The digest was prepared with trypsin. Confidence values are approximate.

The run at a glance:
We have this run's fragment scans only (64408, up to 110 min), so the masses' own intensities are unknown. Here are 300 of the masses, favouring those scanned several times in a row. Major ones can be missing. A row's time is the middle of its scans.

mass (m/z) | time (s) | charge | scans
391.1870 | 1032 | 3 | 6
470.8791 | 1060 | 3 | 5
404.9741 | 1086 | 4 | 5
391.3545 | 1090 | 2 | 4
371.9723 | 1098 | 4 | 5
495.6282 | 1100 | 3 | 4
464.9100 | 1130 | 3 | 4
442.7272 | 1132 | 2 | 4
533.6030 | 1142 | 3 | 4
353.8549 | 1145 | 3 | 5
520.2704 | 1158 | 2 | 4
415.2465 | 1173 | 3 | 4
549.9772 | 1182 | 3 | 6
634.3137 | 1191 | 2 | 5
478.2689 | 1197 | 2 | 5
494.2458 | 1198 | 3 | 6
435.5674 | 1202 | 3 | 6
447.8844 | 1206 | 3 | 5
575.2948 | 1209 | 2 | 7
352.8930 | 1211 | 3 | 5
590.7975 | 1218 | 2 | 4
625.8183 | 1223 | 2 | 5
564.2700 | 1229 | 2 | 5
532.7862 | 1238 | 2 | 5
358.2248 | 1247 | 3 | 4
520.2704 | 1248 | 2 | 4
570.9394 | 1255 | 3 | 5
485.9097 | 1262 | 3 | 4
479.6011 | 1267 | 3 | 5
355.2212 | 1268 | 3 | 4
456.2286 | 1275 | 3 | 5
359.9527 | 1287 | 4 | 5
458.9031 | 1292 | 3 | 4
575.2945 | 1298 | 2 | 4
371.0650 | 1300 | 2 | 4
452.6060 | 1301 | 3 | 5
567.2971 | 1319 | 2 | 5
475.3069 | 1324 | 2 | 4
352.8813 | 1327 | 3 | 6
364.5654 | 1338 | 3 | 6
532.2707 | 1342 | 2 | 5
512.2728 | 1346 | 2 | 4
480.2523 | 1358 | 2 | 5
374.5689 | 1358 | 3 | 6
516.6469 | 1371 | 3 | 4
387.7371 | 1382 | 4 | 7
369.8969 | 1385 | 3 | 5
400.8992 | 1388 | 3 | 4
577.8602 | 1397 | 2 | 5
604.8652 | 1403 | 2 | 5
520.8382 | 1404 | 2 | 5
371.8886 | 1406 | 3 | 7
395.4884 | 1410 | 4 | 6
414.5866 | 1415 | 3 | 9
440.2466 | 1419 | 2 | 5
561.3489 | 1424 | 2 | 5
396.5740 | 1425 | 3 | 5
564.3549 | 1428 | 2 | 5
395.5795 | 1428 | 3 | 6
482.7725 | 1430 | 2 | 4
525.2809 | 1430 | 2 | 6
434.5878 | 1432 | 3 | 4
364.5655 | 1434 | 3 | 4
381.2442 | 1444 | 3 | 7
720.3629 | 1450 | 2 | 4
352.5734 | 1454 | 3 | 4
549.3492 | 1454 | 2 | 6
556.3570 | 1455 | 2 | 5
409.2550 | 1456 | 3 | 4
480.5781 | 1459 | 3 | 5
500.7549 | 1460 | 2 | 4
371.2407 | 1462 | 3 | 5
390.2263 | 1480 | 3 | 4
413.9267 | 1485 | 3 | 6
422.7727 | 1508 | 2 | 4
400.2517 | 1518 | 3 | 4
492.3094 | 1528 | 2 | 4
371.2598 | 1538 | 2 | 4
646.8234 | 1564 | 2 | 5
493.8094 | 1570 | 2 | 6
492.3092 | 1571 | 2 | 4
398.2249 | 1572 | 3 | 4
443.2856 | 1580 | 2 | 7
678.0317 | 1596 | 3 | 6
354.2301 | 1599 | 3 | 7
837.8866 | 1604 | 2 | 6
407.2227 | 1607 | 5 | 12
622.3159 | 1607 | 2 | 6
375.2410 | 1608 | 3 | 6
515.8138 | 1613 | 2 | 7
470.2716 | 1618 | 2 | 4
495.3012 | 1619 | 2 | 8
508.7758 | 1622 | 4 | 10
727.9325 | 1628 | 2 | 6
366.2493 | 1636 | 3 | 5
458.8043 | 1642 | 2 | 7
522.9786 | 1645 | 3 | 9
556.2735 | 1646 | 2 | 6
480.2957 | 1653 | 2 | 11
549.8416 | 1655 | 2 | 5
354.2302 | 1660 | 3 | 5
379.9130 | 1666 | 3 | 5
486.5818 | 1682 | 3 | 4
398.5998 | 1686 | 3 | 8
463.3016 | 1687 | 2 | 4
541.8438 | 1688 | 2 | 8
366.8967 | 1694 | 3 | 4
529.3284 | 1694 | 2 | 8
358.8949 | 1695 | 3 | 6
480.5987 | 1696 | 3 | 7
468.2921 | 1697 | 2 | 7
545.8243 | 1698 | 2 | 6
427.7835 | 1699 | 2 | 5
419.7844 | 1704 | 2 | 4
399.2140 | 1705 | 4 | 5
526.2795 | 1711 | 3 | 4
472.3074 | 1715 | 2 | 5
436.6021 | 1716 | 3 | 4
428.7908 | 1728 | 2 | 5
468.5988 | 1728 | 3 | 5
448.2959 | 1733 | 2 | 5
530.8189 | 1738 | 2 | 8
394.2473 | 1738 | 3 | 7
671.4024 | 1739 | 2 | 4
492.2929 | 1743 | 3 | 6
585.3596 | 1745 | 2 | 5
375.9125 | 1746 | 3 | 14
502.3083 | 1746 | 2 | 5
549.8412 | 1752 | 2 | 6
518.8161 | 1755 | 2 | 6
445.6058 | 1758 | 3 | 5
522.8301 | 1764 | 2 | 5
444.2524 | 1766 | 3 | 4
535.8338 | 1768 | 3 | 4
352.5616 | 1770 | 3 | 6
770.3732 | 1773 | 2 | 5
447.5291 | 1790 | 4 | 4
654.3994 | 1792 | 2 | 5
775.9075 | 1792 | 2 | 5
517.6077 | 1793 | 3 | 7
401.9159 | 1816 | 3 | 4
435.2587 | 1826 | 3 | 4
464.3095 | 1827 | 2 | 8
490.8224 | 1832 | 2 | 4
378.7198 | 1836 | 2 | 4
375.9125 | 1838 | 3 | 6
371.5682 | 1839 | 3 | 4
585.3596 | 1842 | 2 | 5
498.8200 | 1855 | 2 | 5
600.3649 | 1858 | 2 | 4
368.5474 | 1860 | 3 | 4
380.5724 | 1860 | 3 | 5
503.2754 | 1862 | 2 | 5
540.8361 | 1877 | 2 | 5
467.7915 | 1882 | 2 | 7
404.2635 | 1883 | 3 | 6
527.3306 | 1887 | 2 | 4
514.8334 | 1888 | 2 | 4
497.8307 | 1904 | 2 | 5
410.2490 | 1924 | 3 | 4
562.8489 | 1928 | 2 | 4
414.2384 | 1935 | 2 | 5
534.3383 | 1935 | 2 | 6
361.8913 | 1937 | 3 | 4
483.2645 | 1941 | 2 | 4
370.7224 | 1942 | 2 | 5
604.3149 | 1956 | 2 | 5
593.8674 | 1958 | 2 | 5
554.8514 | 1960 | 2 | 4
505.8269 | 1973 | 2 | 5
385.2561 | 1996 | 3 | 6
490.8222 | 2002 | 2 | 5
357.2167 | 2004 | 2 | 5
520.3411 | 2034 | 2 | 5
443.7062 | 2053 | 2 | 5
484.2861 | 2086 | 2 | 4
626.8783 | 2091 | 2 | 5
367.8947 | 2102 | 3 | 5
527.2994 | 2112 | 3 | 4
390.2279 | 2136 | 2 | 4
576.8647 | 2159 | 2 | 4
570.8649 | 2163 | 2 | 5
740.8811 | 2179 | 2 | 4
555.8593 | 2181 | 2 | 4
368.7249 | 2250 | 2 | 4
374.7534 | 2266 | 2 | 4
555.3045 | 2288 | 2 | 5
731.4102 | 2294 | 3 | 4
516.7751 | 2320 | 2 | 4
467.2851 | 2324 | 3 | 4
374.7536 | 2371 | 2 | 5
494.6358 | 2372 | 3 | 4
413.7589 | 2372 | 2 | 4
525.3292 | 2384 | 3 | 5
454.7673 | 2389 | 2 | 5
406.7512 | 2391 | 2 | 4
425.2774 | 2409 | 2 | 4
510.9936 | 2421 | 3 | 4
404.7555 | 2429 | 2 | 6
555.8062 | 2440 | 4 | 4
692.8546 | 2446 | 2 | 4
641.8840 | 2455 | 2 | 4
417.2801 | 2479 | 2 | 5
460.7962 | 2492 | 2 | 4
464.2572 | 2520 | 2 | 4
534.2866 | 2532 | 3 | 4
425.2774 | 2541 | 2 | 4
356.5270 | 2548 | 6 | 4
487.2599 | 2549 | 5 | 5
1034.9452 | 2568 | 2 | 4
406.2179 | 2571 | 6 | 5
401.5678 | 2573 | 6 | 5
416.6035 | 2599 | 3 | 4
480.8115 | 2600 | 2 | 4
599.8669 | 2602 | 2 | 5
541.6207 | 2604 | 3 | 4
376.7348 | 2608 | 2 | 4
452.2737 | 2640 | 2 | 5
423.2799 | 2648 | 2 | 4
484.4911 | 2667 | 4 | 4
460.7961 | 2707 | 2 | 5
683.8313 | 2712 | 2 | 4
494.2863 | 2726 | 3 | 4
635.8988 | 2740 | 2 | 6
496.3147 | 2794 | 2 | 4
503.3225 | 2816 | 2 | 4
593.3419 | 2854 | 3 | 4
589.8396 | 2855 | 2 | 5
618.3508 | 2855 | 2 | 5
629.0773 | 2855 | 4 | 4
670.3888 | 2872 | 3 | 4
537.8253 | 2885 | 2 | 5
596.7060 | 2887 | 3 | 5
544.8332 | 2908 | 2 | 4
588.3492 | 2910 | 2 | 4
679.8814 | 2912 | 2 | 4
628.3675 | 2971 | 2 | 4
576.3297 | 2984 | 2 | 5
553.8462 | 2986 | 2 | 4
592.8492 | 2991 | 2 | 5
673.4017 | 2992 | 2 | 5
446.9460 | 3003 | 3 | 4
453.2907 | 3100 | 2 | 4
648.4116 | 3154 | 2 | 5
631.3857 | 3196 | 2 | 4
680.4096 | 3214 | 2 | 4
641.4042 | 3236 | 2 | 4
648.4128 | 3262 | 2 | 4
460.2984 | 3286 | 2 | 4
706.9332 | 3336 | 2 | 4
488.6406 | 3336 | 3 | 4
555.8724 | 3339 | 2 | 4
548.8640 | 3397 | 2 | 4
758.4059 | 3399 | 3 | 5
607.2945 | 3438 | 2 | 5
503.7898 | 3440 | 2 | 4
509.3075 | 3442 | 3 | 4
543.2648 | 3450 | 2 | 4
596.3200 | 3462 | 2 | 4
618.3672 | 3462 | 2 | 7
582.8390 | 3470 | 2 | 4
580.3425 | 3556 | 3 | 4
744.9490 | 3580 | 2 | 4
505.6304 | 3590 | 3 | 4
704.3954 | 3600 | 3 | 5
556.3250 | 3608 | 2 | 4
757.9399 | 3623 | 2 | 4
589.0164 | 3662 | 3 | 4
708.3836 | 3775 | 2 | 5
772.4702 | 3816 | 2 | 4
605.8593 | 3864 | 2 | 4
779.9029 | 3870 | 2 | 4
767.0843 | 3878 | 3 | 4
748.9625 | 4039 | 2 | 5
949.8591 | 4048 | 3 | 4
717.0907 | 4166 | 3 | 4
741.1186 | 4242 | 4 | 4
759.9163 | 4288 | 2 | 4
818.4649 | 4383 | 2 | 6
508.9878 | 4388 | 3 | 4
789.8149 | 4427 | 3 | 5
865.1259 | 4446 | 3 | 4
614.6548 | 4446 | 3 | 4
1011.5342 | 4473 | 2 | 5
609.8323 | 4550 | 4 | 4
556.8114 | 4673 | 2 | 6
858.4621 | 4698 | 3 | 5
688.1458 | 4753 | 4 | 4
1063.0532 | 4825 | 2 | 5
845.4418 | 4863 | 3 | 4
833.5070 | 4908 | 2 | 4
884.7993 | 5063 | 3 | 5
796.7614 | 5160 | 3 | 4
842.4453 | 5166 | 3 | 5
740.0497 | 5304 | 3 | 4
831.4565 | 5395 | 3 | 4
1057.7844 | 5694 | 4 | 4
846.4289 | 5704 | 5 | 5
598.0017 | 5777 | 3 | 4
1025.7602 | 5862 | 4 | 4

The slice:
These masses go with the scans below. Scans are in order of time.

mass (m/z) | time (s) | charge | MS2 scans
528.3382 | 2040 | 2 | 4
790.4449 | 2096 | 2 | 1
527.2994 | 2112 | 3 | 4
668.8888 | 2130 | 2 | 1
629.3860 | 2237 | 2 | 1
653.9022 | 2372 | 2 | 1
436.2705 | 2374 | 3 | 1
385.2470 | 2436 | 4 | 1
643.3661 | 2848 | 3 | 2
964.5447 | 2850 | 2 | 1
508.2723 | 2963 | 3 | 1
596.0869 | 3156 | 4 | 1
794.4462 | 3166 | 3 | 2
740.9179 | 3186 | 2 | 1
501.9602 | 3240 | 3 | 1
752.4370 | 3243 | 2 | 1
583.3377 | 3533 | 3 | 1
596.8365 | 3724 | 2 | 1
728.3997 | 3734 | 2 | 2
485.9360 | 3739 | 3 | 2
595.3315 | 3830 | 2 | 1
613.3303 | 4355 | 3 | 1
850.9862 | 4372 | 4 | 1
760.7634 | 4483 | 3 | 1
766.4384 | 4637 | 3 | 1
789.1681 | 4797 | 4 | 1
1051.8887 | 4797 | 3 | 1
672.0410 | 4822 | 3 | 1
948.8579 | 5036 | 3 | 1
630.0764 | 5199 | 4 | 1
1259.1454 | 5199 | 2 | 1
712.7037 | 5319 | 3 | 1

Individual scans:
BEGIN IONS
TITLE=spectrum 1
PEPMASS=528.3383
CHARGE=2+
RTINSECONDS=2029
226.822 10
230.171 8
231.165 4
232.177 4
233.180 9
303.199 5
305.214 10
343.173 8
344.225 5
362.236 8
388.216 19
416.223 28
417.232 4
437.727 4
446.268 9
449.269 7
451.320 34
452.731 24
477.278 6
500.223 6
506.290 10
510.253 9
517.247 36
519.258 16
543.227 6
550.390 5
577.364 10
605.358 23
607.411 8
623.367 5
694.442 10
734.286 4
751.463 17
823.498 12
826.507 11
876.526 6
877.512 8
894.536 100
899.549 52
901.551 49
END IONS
Best match: unknown

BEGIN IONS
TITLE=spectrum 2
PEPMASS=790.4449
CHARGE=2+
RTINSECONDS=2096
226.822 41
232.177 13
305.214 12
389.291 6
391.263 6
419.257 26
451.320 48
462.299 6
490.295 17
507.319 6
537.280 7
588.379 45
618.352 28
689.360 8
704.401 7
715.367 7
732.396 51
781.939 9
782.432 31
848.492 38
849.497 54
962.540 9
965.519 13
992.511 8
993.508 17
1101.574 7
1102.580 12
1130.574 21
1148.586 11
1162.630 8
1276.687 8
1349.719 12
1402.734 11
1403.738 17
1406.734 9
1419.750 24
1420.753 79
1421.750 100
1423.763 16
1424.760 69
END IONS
Best match: [+304.2071]-NAQNPYHK[+304.2071]
Posterior probability: 0.99
Matched peaks: 451.320 = y1+; 588.379 = y2+; 848.492 = y4+; 962.540 = y5+; 419.257 = b1+; 490.295 = b2+; 618.352 = b3+; 732.396 = b4+; 992.511 = b6+; 715.367 = b4-NH3+; 391.263 = a1+; 462.299 = a2+; 704.401 = a4+; 781.939 = prec-NH3++; 305.214 = cleaved tag

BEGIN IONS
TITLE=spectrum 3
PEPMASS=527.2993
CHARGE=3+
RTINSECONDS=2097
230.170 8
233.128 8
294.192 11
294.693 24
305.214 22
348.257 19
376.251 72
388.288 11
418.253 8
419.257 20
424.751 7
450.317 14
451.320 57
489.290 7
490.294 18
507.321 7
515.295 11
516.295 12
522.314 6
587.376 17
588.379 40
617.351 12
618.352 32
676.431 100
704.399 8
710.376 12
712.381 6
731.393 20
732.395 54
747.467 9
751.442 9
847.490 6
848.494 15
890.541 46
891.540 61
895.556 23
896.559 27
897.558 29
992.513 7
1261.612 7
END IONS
The same neutral mass as scan 2, at another charge and at about the same time. The peaks in common include scan 2's b1+, b2+, b3+, b4+, b6+, y1+, y2+ and y4+.
Best match: [+304.2071]-NAQNPYHK[+304.2071]
Posterior probability: 0.99
Matched peaks: 451.320 = y1+; 588.379 = y2+; 294.693 = y2++; 751.442 = y3+; 848.494 = y4+; 424.751 = y4++; 419.257 = b1+; 490.294 = b2+; 618.352 = b3+; 732.395 = b4+; 992.513 = b6+; 704.399 = a4+; 305.214 = cleaved tag

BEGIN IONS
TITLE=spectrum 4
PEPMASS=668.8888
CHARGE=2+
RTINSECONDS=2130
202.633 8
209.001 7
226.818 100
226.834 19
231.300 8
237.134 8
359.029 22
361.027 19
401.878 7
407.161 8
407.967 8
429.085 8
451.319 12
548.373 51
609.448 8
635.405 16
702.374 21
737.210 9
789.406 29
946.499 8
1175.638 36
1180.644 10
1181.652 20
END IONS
Best match: [+304.2071]-DQGPSPK[+304.2071]
Posterior probability: 0.90
Matched peaks: 451.319 = y1+; 548.373 = y2+; 635.405 = y3+; 702.374 = b4+; 789.406 = b5+

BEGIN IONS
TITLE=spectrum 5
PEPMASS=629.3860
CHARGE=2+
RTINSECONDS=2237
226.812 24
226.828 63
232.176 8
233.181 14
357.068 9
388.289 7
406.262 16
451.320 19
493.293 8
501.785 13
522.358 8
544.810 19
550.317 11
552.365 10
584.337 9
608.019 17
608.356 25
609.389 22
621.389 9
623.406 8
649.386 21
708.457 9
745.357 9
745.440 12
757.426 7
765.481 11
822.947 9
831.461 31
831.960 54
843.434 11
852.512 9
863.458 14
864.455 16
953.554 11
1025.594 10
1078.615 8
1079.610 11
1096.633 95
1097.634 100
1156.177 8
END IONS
Best match: [+304.2071]-TSGVSAK[+304.2071]
Posterior probability: 0.90
Matched peaks: 451.320 = y1+; 522.358 = y2+; 609.389 = y3+; 708.457 = y4+; 765.481 = y5+; 852.512 = y6+; 406.262 = b1+; 493.293 = b2+; 550.317 = b3+; 649.386 = b4+; 621.389 = a4+

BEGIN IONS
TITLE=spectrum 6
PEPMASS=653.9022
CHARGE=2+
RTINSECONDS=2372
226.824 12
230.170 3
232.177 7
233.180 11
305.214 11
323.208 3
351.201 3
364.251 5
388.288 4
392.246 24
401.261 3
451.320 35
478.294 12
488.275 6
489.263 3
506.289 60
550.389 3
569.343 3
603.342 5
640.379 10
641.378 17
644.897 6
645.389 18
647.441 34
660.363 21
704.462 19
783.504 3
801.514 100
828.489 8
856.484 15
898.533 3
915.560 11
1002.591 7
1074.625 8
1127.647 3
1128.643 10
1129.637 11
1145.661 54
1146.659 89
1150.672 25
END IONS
Best match: [+304.2071]-SNPGPVK[+304.2071]
Posterior probability: 0.99
Matched peaks: 451.320 = y1+; 550.389 = y2+; 647.441 = y3+; 704.462 = y4+; 801.514 = y5+; 401.261 = y5++; 915.560 = y6+; 392.246 = b1+; 506.289 = b2+; 603.342 = b3+; 660.363 = b4+; 856.484 = b6+; 898.533 = y6-NH3+; 488.275 = b2-H2O+; 489.263 = b2-NH3+; 364.251 = a1+; 478.294 = a2+; 828.489 = a6+; 644.897 = prec-H2O++; 645.389 = prec-NH3++; 351.201 = internal PGPV; 305.214 = cleaved tag

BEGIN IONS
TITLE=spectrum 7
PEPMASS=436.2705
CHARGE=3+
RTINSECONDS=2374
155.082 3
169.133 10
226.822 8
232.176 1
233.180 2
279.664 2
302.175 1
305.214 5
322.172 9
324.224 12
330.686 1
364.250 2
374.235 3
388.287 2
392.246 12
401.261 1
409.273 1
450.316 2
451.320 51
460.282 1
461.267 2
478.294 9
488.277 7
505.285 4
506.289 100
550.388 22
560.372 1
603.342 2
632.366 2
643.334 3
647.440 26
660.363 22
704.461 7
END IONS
Same neutral mass as scan 6, at another charge and at about the same time. Recurring here: that scan's b2+, b3+, b4+, y1+, y2+, y3+, y4+ and y5++.
Best match: [+304.2071]-SNPGPVK[+304.2071]
Posterior probability: 0.99
Matched peaks: 451.320 = y1+; 550.388 = y2+; 647.440 = y3+; 324.224 = y3++; 704.461 = y4+; 401.261 = y5++; 392.246 = b1+; 506.289 = b2+; 603.342 = b3+; 660.363 = b4+; 488.277 = b2-H2O+; 643.334 = b4-NH3+; 364.250 = a1+; 478.294 = a2+; 632.366 = a4+; 155.082 = internal PG; 305.214 = cleaved tag

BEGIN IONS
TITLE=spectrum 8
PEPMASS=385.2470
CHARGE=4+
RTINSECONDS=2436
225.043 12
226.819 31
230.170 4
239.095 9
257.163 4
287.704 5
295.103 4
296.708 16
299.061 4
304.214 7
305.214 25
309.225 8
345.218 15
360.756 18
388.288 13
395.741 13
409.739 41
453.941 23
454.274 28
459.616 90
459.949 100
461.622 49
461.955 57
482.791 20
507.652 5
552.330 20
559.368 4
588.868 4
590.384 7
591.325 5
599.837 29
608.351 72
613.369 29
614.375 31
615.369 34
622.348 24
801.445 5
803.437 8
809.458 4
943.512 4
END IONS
Best match: [+304.2071]-IRDEIK[+304.2071]R
Posterior probability: 0.70
Other possibilities: other (confidence 0.30)
Matched peaks: 304.214 = y2++; 360.756 = y3++; 482.791 = y5++; 287.704 = b2++; 345.218 = b3++; 409.739 = b4++; 552.330 = y6-NH3++; 801.445 = b4-NH3+; 305.214 = cleaved tag

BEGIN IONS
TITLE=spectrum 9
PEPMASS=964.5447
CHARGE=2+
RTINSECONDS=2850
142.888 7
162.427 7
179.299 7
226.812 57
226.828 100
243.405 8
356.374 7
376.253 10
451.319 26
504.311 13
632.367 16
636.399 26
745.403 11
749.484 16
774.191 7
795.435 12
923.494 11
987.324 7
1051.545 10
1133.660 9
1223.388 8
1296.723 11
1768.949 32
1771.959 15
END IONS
Best match: [+304.2071]-AQQYQQQLGQK[+304.2071]
Posterior probability: 0.99
Matched peaks: 451.319 = y1+; 636.399 = y3+; 749.484 = y4+; 1133.660 = y7+; 1296.723 = y8+; 376.253 = b1+; 504.311 = b2+; 632.367 = b3+; 795.435 = b4+; 923.494 = b5+; 1051.545 = b6+

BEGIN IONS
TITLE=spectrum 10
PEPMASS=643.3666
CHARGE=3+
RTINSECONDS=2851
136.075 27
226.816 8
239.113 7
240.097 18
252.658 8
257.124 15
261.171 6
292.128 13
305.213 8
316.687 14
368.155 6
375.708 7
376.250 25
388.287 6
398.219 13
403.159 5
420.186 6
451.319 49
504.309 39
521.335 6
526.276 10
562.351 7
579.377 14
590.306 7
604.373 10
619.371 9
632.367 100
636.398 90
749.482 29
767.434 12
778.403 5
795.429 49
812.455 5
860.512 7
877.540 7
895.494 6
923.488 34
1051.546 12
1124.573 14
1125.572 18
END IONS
The same neutral mass as scan 9, in a different charge state and at about the same time. Shared peaks include that scan's b2+, b3+, b4+, b5+, b6+, y1+, y3+ and y4+.
Best match: [+304.2071]-AQQYQQQLGQK[+304.2071]
Posterior probability: 0.99
Matched peaks: 451.319 = y1+; 579.377 = y2+; 636.398 = y3+; 749.482 = y4+; 877.540 = y5+; 376.250 = b1+; 504.309 = b2+; 632.367 = b3+; 795.429 = b4+; 923.488 = b5+; 1051.546 = b6+; 562.351 = y2-NH3+; 619.371 = y3-NH3+; 860.512 = y5-NH3+; 778.403 = b4-NH3+; 604.373 = a3+; 767.434 = a4+; 895.494 = a5+; 257.124 = internal QQ; 292.128 = internal QY; 420.186 = internal QQY; 136.075 = imm Y; 305.213 = cleaved tag

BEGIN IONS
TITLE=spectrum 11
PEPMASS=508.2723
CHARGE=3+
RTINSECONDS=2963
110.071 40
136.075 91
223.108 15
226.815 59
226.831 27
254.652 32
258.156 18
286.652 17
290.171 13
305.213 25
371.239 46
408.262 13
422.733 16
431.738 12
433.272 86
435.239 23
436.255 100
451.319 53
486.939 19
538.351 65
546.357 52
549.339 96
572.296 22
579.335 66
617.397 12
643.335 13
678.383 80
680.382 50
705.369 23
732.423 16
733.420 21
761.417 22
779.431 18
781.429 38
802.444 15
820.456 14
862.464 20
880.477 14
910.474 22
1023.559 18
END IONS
Best match: [+304.2071]-MLETTAHIM[+15.9949]R
Posterior probability: 0.99
Matched peaks: 435.239 = y3+; 572.296 = y4+; 286.652 = y4++; 643.335 = y5+; 436.255 = b1+; 549.339 = b2+; 678.383 = b3+; 779.431 = b4+; 880.477 = b5+; 258.156 = y2-CH4SO+; 371.239 = y3-CH4SO+; 254.652 = y4-CH4SO++; 579.335 = y5-CH4SO+; 680.382 = y6-CH4SO+; 781.429 = y7-CH4SO+; 910.474 = y8-CH4SO+; 1023.559 = y9-CH4SO+; 761.417 = b4-H2O+; 862.464 = b5-H2O+; 408.262 = a1+; 486.939 = prec-CH4SO+++; 110.071 = imm H; 305.213 = cleaved tag

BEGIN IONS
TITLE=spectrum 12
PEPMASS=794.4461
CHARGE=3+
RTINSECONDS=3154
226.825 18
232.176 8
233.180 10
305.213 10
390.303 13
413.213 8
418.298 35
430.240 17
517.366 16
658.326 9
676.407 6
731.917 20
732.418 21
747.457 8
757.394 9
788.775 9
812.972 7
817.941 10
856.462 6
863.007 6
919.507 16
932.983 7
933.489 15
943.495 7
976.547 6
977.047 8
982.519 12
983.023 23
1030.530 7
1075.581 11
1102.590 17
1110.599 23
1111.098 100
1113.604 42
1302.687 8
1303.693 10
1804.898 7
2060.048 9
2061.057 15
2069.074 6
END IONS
Best match: [+304.2071]-IVTEGDK[+304.2071]SSVVNNPTGR
Posterior probability: 0.99
Matched peaks: 430.240 = y4+; 658.326 = y6+; 757.394 = y7+; 856.462 = y8+; 943.495 = y9+; 1030.530 = y10+; 731.917 = y11++; 817.941 = y13++; 932.983 = y15++; 982.519 = y16++; 418.298 = b1+; 517.366 = b2+; 747.457 = b4+; 919.507 = b6+; 676.407 = b7++; 812.972 = b10++; 976.547 = b13++; 413.213 = y4-NH3+; 390.303 = a1+; 788.775 = prec-NH3+++; 305.213 = cleaved tag; 732.418 = y11++ M+1; 933.489 = y15++ M+1; 977.047 = b13++ M+1; 983.023 = y16++ M+1

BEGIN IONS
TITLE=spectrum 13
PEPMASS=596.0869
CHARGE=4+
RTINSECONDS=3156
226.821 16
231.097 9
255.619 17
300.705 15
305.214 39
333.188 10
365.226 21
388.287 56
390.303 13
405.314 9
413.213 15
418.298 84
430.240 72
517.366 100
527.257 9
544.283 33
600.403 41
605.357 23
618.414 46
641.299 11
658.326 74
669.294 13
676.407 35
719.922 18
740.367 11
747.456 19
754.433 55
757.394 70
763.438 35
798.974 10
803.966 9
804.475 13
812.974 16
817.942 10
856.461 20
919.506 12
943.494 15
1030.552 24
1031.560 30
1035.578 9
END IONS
Same neutral mass as scan 12, at another charge and at about the same time. Shared peaks include scan 12's b7++, b10++, y4+, y6+, y7+, y8+, y9+ and y13++.
Best match: [+304.2071]-IVTEGDK[+304.2071]SSVVNNPTGR
Posterior probability: 0.99
Matched peaks: 333.188 = y3+; 430.240 = y4+; 544.283 = y5+; 658.326 = y6+; 757.394 = y7+; 856.461 = y8+; 943.494 = y9+; 817.942 = y13++; 418.298 = b1+; 517.366 = b2+; 618.414 = b3+; 747.456 = b4+; 804.475 = b5+; 919.506 = b6+; 676.407 = b7++; 719.922 = b8++; 763.438 = b9++; 812.974 = b10++; 413.213 = y4-NH3+; 527.257 = y5-NH3+; 641.299 = y6-NH3+; 740.367 = y7-NH3+; 600.403 = b3-H2O+; 754.433 = b9-H2O++; 803.966 = b10-H2O++; 390.303 = a1+; 231.097 = internal TE; 605.357 = internal GDK[+304.2071]; 305.214 = cleaved tag

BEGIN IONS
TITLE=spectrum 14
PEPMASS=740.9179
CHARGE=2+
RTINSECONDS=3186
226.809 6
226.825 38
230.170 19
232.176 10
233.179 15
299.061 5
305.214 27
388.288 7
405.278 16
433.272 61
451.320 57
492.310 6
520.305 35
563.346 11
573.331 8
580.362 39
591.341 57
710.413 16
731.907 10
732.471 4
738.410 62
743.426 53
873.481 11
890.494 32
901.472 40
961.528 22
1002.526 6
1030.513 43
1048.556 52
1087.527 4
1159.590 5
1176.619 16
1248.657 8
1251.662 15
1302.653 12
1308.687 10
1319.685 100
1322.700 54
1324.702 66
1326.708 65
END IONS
Best match: [+304.2071]-QSAFYEK[+304.2071]
Posterior probability: 0.99
Matched peaks: 451.320 = y1+; 580.362 = y2+; 743.426 = y3+; 890.494 = y4+; 961.528 = y5+; 1048.556 = y6+; 433.272 = b1+; 520.305 = b2+; 591.341 = b3+; 738.410 = b4+; 901.472 = b5+; 1030.513 = b6+; 573.331 = b3-H2O+; 405.278 = a1+; 492.310 = a2+; 563.346 = a3+; 710.413 = a4+; 873.481 = a5+; 1002.526 = a6+; 731.907 = prec-H2O++; 305.214 = cleaved tag

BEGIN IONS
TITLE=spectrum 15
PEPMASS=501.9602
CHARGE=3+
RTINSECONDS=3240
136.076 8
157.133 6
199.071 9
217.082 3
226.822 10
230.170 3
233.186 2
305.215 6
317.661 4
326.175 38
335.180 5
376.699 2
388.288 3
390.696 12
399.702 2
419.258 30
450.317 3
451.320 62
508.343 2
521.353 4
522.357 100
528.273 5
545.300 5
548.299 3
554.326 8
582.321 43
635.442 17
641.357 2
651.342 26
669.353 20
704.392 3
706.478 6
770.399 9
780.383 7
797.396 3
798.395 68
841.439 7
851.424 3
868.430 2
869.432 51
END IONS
Best match: [+304.2071]-NYSEALAK[+304.2071]
Posterior probability: 0.99
Matched peaks: 451.320 = y1+; 522.357 = y2+; 635.442 = y3+; 706.478 = y4+; 419.258 = b1+; 582.321 = b2+; 669.353 = b3+; 798.395 = b4+; 869.432 = b5+; 651.342 = b3-H2O+; 780.383 = b4-H2O+; 851.424 = b5-H2O+; 554.326 = a2+; 641.357 = a3+; 770.399 = a4+; 841.439 = a5+; 199.071 = internal SE-H2O; 217.082 = internal SE; 136.076 = imm Y; 305.215 = cleaved tag

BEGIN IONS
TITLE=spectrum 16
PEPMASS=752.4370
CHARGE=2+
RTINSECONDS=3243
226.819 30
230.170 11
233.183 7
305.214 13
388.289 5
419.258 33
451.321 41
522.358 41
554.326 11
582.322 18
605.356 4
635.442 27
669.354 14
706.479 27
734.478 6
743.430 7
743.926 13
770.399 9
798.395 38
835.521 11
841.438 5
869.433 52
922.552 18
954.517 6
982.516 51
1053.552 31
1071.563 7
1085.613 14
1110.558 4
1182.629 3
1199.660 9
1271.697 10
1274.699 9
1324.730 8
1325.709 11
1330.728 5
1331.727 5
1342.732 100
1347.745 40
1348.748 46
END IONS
The same neutral mass as scan 15, at another charge and at about the same time. Recurring here: that scan's b2+, b3+, b4+, b5+, y1+, y2+, y3+ and y4+.
Best match: [+304.2071]-NYSEALAK[+304.2071]
Posterior probability: 0.99
Matched peaks: 451.321 = y1+; 522.358 = y2+; 635.442 = y3+; 706.479 = y4+; 835.521 = y5+; 922.552 = y6+; 1085.613 = y7+; 419.258 = b1+; 582.322 = b2+; 669.354 = b3+; 798.395 = b4+; 869.433 = b5+; 982.516 = b6+; 1053.552 = b7+; 554.326 = a2+; 770.399 = a4+; 841.438 = a5+; 954.517 = a6+; 743.430 = prec-H2O++; 743.926 = prec-NH3++; 305.214 = cleaved tag

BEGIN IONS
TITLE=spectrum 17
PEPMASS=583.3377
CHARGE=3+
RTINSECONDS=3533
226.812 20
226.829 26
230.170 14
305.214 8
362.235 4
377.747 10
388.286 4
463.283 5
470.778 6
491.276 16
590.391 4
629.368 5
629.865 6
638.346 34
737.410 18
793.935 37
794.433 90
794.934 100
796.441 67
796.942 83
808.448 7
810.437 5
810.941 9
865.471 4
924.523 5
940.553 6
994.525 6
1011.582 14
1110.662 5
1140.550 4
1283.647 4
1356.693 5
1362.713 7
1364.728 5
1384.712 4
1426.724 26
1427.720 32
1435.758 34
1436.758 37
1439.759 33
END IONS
Best match: [+304.2071]-GEFVAGEFK[+304.2071]R
Posterior probability: 0.99
Matched peaks: 377.747 = y3++; 940.553 = y5+; 470.778 = y5++; 1011.582 = y6+; 1110.662 = y7+; 629.368 = y8++; 362.235 = b1+; 491.276 = b2+; 638.346 = b3+; 737.410 = b4+; 808.448 = b5+; 865.471 = b6+; 994.525 = b7+; 590.391 = y2-NH3+; 463.283 = a2+; 305.214 = cleaved tag; 629.865 = y8++ M+1

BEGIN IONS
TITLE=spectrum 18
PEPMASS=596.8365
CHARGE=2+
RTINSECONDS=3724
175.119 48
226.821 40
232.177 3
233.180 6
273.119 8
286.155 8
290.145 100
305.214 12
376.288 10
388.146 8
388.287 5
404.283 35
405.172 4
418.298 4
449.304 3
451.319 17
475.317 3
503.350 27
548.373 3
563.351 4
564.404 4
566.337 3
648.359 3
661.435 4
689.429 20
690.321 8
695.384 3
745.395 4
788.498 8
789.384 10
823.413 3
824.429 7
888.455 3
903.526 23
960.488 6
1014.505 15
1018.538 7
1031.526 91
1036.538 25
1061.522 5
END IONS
Best match: [+304.2071]-VVWVDDR
Posterior probability: 0.99
Matched peaks: 175.119 = y1+; 290.145 = y2+; 405.172 = y3+; 690.321 = y5+; 789.384 = y6+; 404.283 = b1+; 503.350 = b2+; 689.429 = b3+; 788.498 = b4+; 903.526 = b5+; 273.119 = y2-NH3+; 388.146 = y3-NH3+; 376.288 = a1+; 661.435 = a3+; 286.155 = internal VW; 305.214 = cleaved tag

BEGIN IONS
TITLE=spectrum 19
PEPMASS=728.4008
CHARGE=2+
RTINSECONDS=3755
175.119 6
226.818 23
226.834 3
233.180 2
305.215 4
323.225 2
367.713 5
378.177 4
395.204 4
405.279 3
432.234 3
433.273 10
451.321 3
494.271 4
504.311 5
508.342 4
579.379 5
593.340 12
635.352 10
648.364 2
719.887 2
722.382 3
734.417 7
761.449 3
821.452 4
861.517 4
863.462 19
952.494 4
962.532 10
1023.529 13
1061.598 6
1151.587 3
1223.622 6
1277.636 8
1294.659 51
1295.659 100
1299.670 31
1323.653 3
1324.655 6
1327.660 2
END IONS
Best match: [+304.2071]-QAMVEVVYGR
Posterior probability: 0.99
Matched peaks: 175.119 = y1+; 395.204 = y3+; 494.271 = y4+; 593.340 = y5+; 722.382 = y6+; 821.452 = y7+; 952.494 = y8+; 1023.529 = y9+; 433.273 = b1+; 504.311 = b2+; 635.352 = b3+; 734.417 = b4+; 863.462 = b5+; 962.532 = b6+; 1061.598 = b7+; 378.177 = y3-NH3+; 405.279 = a1+; 719.887 = prec-NH3++; 305.215 = cleaved tag

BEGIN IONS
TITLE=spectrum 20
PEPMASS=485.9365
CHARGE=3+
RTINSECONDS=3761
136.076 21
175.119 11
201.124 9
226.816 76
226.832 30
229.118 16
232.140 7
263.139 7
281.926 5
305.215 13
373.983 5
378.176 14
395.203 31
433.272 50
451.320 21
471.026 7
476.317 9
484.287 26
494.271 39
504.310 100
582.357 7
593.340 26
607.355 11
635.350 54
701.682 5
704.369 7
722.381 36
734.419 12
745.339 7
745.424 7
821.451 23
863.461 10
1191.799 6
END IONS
Same neutral mass as scan 19, at another charge and at about the same time. Recurring here: scan 19's b4+, b5+, y1+, y3+, y4+, y5+, y6+ and y7+.
Best match: [+304.2071]-QAMVEVVYGR
Posterior probability: 0.99
Matched peaks: 175.119 = y1+; 232.140 = y2+; 395.203 = y3+; 494.271 = y4+; 593.340 = y5+; 722.381 = y6+; 821.451 = y7+; 433.272 = b1+; 504.310 = b2+; 635.350 = b3+; 734.419 = b4+; 863.461 = b5+; 378.176 = y3-NH3+; 704.369 = y6-H2O+; 476.317 = a2+; 607.355 = a3+; 201.124 = internal VE-CO; 229.118 = internal VE; 263.139 = internal VY; 136.076 = imm Y; 305.215 = cleaved tag

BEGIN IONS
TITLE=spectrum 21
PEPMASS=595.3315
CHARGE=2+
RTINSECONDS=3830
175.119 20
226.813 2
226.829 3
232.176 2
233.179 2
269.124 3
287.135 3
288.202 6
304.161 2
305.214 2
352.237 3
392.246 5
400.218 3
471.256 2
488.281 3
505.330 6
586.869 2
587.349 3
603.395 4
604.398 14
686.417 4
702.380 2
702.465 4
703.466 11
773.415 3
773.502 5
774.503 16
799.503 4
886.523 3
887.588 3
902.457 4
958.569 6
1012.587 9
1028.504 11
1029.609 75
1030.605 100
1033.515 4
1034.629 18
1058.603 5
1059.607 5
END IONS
Best match: [+304.2071]-YSFAELR
Posterior probability: 0.90
Matched peaks: 175.119 = y1+; 288.202 = y2+; 488.281 = y4+; 702.380 = b3+; 773.415 = b4+; 902.457 = b5+; 400.218 = y3-NH3+; 471.256 = y4-NH3+; 305.214 = cleaved tag
Likely co-fragmented peptide: [+304.2071]-SIVVAIER (2+, m/z 595.87): 304.161 = y2+; 505.330 = b2+; 587.349 = y5+; 604.398 = b3+; 686.417 = y6+; 703.466 = b4+; 774.503 = b5+; 799.503 = y7+; 887.588 = b6+

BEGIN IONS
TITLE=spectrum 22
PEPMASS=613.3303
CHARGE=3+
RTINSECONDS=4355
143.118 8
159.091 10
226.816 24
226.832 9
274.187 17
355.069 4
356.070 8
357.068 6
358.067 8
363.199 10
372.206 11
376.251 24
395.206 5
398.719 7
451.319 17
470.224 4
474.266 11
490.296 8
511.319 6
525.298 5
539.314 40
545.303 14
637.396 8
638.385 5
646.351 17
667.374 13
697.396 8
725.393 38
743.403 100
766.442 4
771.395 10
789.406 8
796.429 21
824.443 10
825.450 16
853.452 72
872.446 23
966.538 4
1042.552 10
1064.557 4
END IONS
Best match: [+304.2071]-AYWAGIEPTAAEVR
Posterior probability: 0.99
Matched peaks: 274.187 = y2+; 474.266 = y4+; 545.303 = y5+; 646.351 = y6+; 743.403 = y7+; 372.206 = y7++; 872.446 = y8+; 1042.552 = y10+; 376.251 = b1+; 539.314 = b2+; 725.393 = b3+; 796.429 = b4+; 853.452 = b5+; 966.538 = b6+; 363.199 = y7-H2O++; 511.319 = a2+; 697.396 = a3+; 470.224 = internal PTAAE; 159.091 = imm W

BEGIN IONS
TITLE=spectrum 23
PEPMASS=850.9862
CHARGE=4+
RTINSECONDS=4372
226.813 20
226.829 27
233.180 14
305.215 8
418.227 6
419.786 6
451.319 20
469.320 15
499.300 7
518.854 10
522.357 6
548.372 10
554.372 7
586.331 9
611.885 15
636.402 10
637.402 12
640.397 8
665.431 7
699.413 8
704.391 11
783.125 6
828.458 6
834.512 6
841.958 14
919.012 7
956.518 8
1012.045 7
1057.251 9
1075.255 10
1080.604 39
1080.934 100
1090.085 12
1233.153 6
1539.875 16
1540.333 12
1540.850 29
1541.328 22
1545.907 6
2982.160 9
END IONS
Best match: [+304.2071]-K[+304.2071]TVVADGVGQ[+0.9840]GYK[+304.2071]EVQEISPNLR
Posterior probability: 0.95
Matched peaks: 499.300 = y4+; 586.331 = y5+; 699.413 = y6+; 828.458 = y7+; 956.518 = y8+; 919.012 = y13++; 1012.045 = y15++; 1090.085 = y17++; 419.786 = b2++; 469.320 = b3++; 518.854 = b4++; 554.372 = b5++; 611.885 = b6++; 640.397 = b7++; 305.215 = cleaved tag

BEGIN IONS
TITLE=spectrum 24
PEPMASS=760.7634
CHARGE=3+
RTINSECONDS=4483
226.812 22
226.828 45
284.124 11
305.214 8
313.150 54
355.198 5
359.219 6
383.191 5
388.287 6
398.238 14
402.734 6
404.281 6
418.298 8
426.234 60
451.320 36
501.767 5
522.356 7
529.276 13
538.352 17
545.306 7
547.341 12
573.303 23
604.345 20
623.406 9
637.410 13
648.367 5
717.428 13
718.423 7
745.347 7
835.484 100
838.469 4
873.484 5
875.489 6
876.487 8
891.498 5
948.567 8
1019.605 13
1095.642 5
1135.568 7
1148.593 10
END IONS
Best match: [+304.2071]-PMAISSEQIPADVVSK[+304.2071]
Posterior probability: 0.99
Matched peaks: 451.320 = y1+; 538.352 = y2+; 1019.605 = y7+; 604.345 = b3+; 717.428 = b4+; 891.498 = b6+; 1148.593 = b8+; 873.484 = b6-H2O+; 284.124 = internal PAD; 383.191 = internal PADV; 305.214 = cleaved tag

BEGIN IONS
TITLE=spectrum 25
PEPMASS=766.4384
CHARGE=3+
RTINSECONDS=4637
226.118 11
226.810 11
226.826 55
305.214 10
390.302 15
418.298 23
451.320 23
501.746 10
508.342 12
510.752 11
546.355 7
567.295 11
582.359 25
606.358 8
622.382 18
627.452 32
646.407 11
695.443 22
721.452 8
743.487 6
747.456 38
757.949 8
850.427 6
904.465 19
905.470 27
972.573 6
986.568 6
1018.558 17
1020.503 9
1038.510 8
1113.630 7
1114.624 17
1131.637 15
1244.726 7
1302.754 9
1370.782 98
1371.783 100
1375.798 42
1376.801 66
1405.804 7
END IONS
Best match: [+304.2071]-AMVEDSTLVVVQVNGK[+304.2071]
Posterior probability: 0.90
Matched peaks: 451.320 = y1+; 508.342 = y2+; 622.382 = y3+; 721.452 = y4+; 606.358 = b3+; 850.427 = b5+; 1038.510 = b7+; 1020.503 = b7-H2O+; 305.214 = cleaved tag
Likely co-fragmented peptide: [+304.2071]-LEVTPQVTADGSVIMK[+304.2071] (3+, m/z 766.11): 582.359 = y2+; 646.407 = b3+; 695.443 = y3+; 747.456 = b4+; 972.573 = b6+

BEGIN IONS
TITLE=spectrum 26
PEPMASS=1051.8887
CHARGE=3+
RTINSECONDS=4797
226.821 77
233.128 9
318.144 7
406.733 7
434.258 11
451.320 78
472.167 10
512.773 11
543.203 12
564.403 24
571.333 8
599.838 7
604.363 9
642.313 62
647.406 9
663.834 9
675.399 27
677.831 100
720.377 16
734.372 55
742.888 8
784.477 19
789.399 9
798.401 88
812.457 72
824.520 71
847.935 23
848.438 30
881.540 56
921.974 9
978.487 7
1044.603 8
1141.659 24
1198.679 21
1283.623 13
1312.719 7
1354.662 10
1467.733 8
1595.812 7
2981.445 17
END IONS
Best match: [+304.2071]-ELGAHPDSGDAIQVFNGPYGPYIK[+304.2071]
Posterior probability: 0.99
Matched peaks: 451.320 = y1+; 564.403 = y2+; 824.520 = y4+; 881.540 = y5+; 1044.603 = y6+; 1141.659 = y7+; 571.333 = y7++; 1198.679 = y8+; 599.838 = y8++; 1312.719 = y9+; 434.258 = b1+; 604.363 = b3+; 675.399 = b4+; 812.457 = b5+; 406.733 = b5++; 512.773 = b7++; 1283.623 = b10+; 642.313 = b10++; 1354.662 = b11+; 677.831 = b11++; 1467.733 = b12+; 734.372 = b12++; 1595.812 = b13+; 798.401 = b13++; 847.935 = b14++; 978.487 = b16++; 789.399 = b13-H2O++; 647.406 = a4+; 318.144 = internal GPY; 472.167 = internal PDSGD; 543.203 = internal PDSGDA; 848.438 = b14++ M+1

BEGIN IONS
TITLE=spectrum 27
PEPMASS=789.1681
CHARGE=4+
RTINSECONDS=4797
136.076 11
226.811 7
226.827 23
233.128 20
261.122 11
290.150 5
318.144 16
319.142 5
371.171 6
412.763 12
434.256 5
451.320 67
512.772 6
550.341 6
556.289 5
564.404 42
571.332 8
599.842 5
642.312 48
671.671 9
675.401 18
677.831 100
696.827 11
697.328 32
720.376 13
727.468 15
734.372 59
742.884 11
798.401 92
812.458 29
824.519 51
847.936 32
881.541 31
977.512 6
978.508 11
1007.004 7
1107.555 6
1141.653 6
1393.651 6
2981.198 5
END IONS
The same neutral mass as scan 26, in a different charge state and at about the same time. Recurring here: scan 26's b14++, y1+, y2+, y4+, y5+, y7+, y7++ and y8++.
Best match: [+304.2071]-ELGAHPDSGDAIQVFNGPYGPYIK[+304.2071]
Posterior probability: 0.99
Matched peaks: 451.320 = y1+; 564.404 = y2+; 727.468 = y3+; 824.519 = y4+; 412.763 = y4++; 881.541 = y5+; 1141.653 = y7+; 571.332 = y7++; 599.842 = y8++; 434.256 = b1+; 675.401 = b4+; 812.458 = b5+; 512.772 = b7++; 556.289 = b8++; 642.312 = b10++; 677.831 = b11++; 734.372 = b12++; 798.401 = b13++; 847.936 = b14++; 1007.004 = b17++; 233.128 = internal PY-CO; 261.122 = internal PY; 318.144 = internal GPY; 319.142 = internal FNG; 136.076 = imm Y

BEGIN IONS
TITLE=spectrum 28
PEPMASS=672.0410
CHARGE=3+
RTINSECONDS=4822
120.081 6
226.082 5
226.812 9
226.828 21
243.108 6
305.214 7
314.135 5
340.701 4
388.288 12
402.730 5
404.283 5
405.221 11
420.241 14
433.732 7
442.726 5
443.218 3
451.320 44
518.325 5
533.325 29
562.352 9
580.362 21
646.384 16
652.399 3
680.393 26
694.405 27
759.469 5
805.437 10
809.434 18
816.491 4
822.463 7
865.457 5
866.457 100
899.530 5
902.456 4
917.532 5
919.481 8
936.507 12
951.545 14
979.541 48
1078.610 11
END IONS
Best match: [+304.2071]-DLFEGLVNQNEK[+304.2071]
Posterior probability: 0.99
Matched peaks: 451.320 = y1+; 580.362 = y2+; 694.405 = y3+; 822.463 = y4+; 936.507 = y5+; 420.241 = b1+; 533.325 = b2+; 680.393 = b3+; 809.434 = b4+; 866.457 = b5+; 979.541 = b6+; 1078.610 = b7+; 562.352 = y2-H2O+; 805.437 = y4-NH3+; 402.730 = y4-H2O++; 919.481 = y5-NH3+; 652.399 = a3+; 951.545 = a6+; 243.108 = internal NQ; 120.081 = imm F; 305.214 = cleaved tag

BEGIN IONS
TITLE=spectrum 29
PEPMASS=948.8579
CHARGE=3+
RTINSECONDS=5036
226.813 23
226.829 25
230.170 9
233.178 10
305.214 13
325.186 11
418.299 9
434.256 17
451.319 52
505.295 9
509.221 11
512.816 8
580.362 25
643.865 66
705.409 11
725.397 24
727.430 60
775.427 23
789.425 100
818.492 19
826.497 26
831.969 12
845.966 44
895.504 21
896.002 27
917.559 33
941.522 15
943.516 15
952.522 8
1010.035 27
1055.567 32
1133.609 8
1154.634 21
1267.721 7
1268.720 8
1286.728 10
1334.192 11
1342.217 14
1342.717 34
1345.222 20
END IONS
Best match: [+304.2071]-EASK[+304.2071]FDYQIVNDVFEK[+304.2071]
Posterior probability: 0.99
Matched peaks: 451.319 = y1+; 580.362 = y2+; 727.430 = y3+; 826.497 = y4+; 941.522 = y5+; 1055.567 = y6+; 1154.634 = y7+; 1267.721 = y8+; 434.256 = b1+; 505.295 = b2+; 512.816 = b4++; 1286.728 = b6+; 643.865 = b6++; 725.397 = b7++; 789.425 = b8++; 845.966 = b9++; 895.504 = b10++; 952.522 = b11++; 1010.035 = b12++; 1268.720 = b6-H2O+; 943.516 = b11-H2O++; 305.214 = cleaved tag; 896.002 = b10++ M+1

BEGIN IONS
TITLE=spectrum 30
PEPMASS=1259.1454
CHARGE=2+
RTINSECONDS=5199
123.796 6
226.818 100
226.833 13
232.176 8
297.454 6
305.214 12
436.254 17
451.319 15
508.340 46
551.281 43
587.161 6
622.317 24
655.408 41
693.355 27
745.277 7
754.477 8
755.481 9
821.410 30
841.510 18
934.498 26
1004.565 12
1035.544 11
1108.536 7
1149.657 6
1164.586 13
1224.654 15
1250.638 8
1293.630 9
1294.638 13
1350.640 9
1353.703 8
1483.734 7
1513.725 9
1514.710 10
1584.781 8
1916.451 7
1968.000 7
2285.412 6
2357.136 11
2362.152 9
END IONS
Best match: [+304.2071]-MDAAQLTEEGYYSVFGK[+304.2071]
Posterior probability: 0.99
Matched peaks: 451.319 = y1+; 508.340 = y2+; 655.408 = y3+; 754.477 = y4+; 841.510 = y5+; 1004.565 = y6+; 1224.654 = y8+; 1353.703 = y9+; 436.254 = b1+; 551.281 = b2+; 622.317 = b3+; 693.355 = b4+; 821.410 = b5+; 934.498 = b6+; 1035.544 = b7+; 1164.586 = b8+; 1293.630 = b9+; 1350.640 = b10+; 1513.725 = b11+; 1250.638 = prec-NH3++; 305.214 = cleaved tag; 1294.638 = b9+ M+1

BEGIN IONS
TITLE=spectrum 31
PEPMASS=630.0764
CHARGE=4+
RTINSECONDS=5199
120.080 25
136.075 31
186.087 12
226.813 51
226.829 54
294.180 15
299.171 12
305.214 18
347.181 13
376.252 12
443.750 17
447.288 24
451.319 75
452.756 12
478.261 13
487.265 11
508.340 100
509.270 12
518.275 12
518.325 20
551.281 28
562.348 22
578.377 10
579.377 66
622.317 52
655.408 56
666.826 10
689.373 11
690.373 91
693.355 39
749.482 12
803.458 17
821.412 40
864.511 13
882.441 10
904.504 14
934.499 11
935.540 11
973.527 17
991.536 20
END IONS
Same neutral mass as scan 30, at another charge and at about the same time. The peaks in common include that scan's b2+, b3+, b4+, b5+, b6+, y1+, y2+ and y3+.
Best match: [+304.2071]-MDAAQLTEEGYYSVFGK[+304.2071]
Posterior probability: 0.99
Matched peaks: 451.319 = y1+; 508.340 = y2+; 655.408 = y3+; 551.281 = b2+; 622.317 = b3+; 693.355 = b4+; 821.412 = b5+; 934.499 = b6+; 120.080 = imm F; 136.075 = imm Y; 305.214 = cleaved tag
Likely co-fragmented peptide: [+304.2071]-AAAGDLTSPITVSGADAIGQLADGIQK[+304.2071] (5+, m/z 630.55): 447.288 = b2+; 518.325 = b3+; 579.377 = y2+; 690.373 = b5+; 749.482 = y4+; 803.458 = b6+; 864.511 = y5+; 904.504 = b7+; 935.540 = y6+; 991.536 = b8+

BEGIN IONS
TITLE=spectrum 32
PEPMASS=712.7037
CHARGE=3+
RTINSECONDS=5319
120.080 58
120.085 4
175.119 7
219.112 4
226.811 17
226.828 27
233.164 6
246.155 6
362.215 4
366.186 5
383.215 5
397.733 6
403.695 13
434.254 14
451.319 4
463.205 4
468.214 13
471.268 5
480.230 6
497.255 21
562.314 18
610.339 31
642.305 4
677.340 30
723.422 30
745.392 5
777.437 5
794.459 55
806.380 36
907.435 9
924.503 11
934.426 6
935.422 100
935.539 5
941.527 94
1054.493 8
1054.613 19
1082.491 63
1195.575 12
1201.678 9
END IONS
Best match: [+304.2071]-EQDEEFIFALLNHAR
Posterior probability: 0.99
Matched peaks: 175.119 = y1+; 246.155 = y2+; 383.215 = y3+; 497.255 = y4+; 610.339 = y5+; 723.422 = y6+; 362.215 = y6++; 794.459 = y7+; 397.733 = y7++; 941.527 = y8+; 471.268 = y8++; 1054.613 = y9+; 1201.678 = y10+; 434.254 = b1+; 562.314 = b2+; 677.340 = b3+; 806.380 = b4+; 935.422 = b5+; 1082.491 = b6+; 1195.575 = b7+; 366.186 = y3-NH3+; 480.230 = y4-NH3+; 777.437 = y7-NH3+; 924.503 = y8-NH3+; 1054.493 = a6+; 219.112 = internal FA; 120.080 = imm F

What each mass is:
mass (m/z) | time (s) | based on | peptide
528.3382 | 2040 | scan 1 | unlabelled
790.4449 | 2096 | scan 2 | [+304.2071]-NAQNPYHK[+304.2071]
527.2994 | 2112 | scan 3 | [+304.2071]-NAQNPYHK[+304.2071]
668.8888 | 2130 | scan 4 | [+304.2071]-DQGPSPK[+304.2071]
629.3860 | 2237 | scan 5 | [+304.2071]-TSGVSAK[+304.2071]
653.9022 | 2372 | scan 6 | [+304.2071]-SNPGPVK[+304.2071]
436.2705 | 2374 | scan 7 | [+304.2071]-SNPGPVK[+304.2071]
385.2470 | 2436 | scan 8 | [+304.2071]-IRDEIK[+304.2071]R (uncertain)
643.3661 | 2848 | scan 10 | [+304.2071]-AQQYQQQLGQK[+304.2071]
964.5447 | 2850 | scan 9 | [+304.2071]-AQQYQQQLGQK[+304.2071]
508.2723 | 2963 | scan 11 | [+304.2071]-MLETTAHIM[+15.9949]R
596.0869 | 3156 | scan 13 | [+304.2071]-IVTEGDK[+304.2071]SSVVNNPTGR
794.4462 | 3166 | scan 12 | [+304.2071]-IVTEGDK[+304.2071]SSVVNNPTGR
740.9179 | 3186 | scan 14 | [+304.2071]-QSAFYEK[+304.2071]
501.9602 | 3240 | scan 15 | [+304.2071]-NYSEALAK[+304.2071]
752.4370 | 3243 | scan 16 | [+304.2071]-NYSEALAK[+304.2071]
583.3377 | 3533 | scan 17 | [+304.2071]-GEFVAGEFK[+304.2071]R
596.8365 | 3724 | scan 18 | [+304.2071]-VVWVDDR
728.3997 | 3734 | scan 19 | [+304.2071]-QAMVEVVYGR
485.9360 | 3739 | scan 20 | [+304.2071]-QAMVEVVYGR
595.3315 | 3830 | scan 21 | [+304.2071]-YSFAELR
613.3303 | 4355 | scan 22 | [+304.2071]-AYWAGIEPTAAEVR
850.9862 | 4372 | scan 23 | [+304.2071]-K[+304.2071]TVVADGVGQ[+0.9840]GYK[+304.2071]EVQEISPNLR
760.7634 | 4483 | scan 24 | [+304.2071]-PMAISSEQIPADVVSK[+304.2071]
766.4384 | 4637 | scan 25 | [+304.2071]-AMVEDSTLVVVQVNGK[+304.2071]
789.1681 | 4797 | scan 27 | [+304.2071]-ELGAHPDSGDAIQVFNGPYGPYIK[+304.2071]
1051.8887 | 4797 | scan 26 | [+304.2071]-ELGAHPDSGDAIQVFNGPYGPYIK[+304.2071]
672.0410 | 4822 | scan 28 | [+304.2071]-DLFEGLVNQNEK[+304.2071]
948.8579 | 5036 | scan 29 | [+304.2071]-EASK[+304.2071]FDYQIVNDVFEK[+304.2071]
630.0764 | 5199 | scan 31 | [+304.2071]-MDAAQLTEEGYYSVFGK[+304.2071]
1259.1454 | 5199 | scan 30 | [+304.2071]-MDAAQLTEEGYYSVFGK[+304.2071]
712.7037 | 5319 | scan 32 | [+304.2071]-EQDEEFIFALLNHAR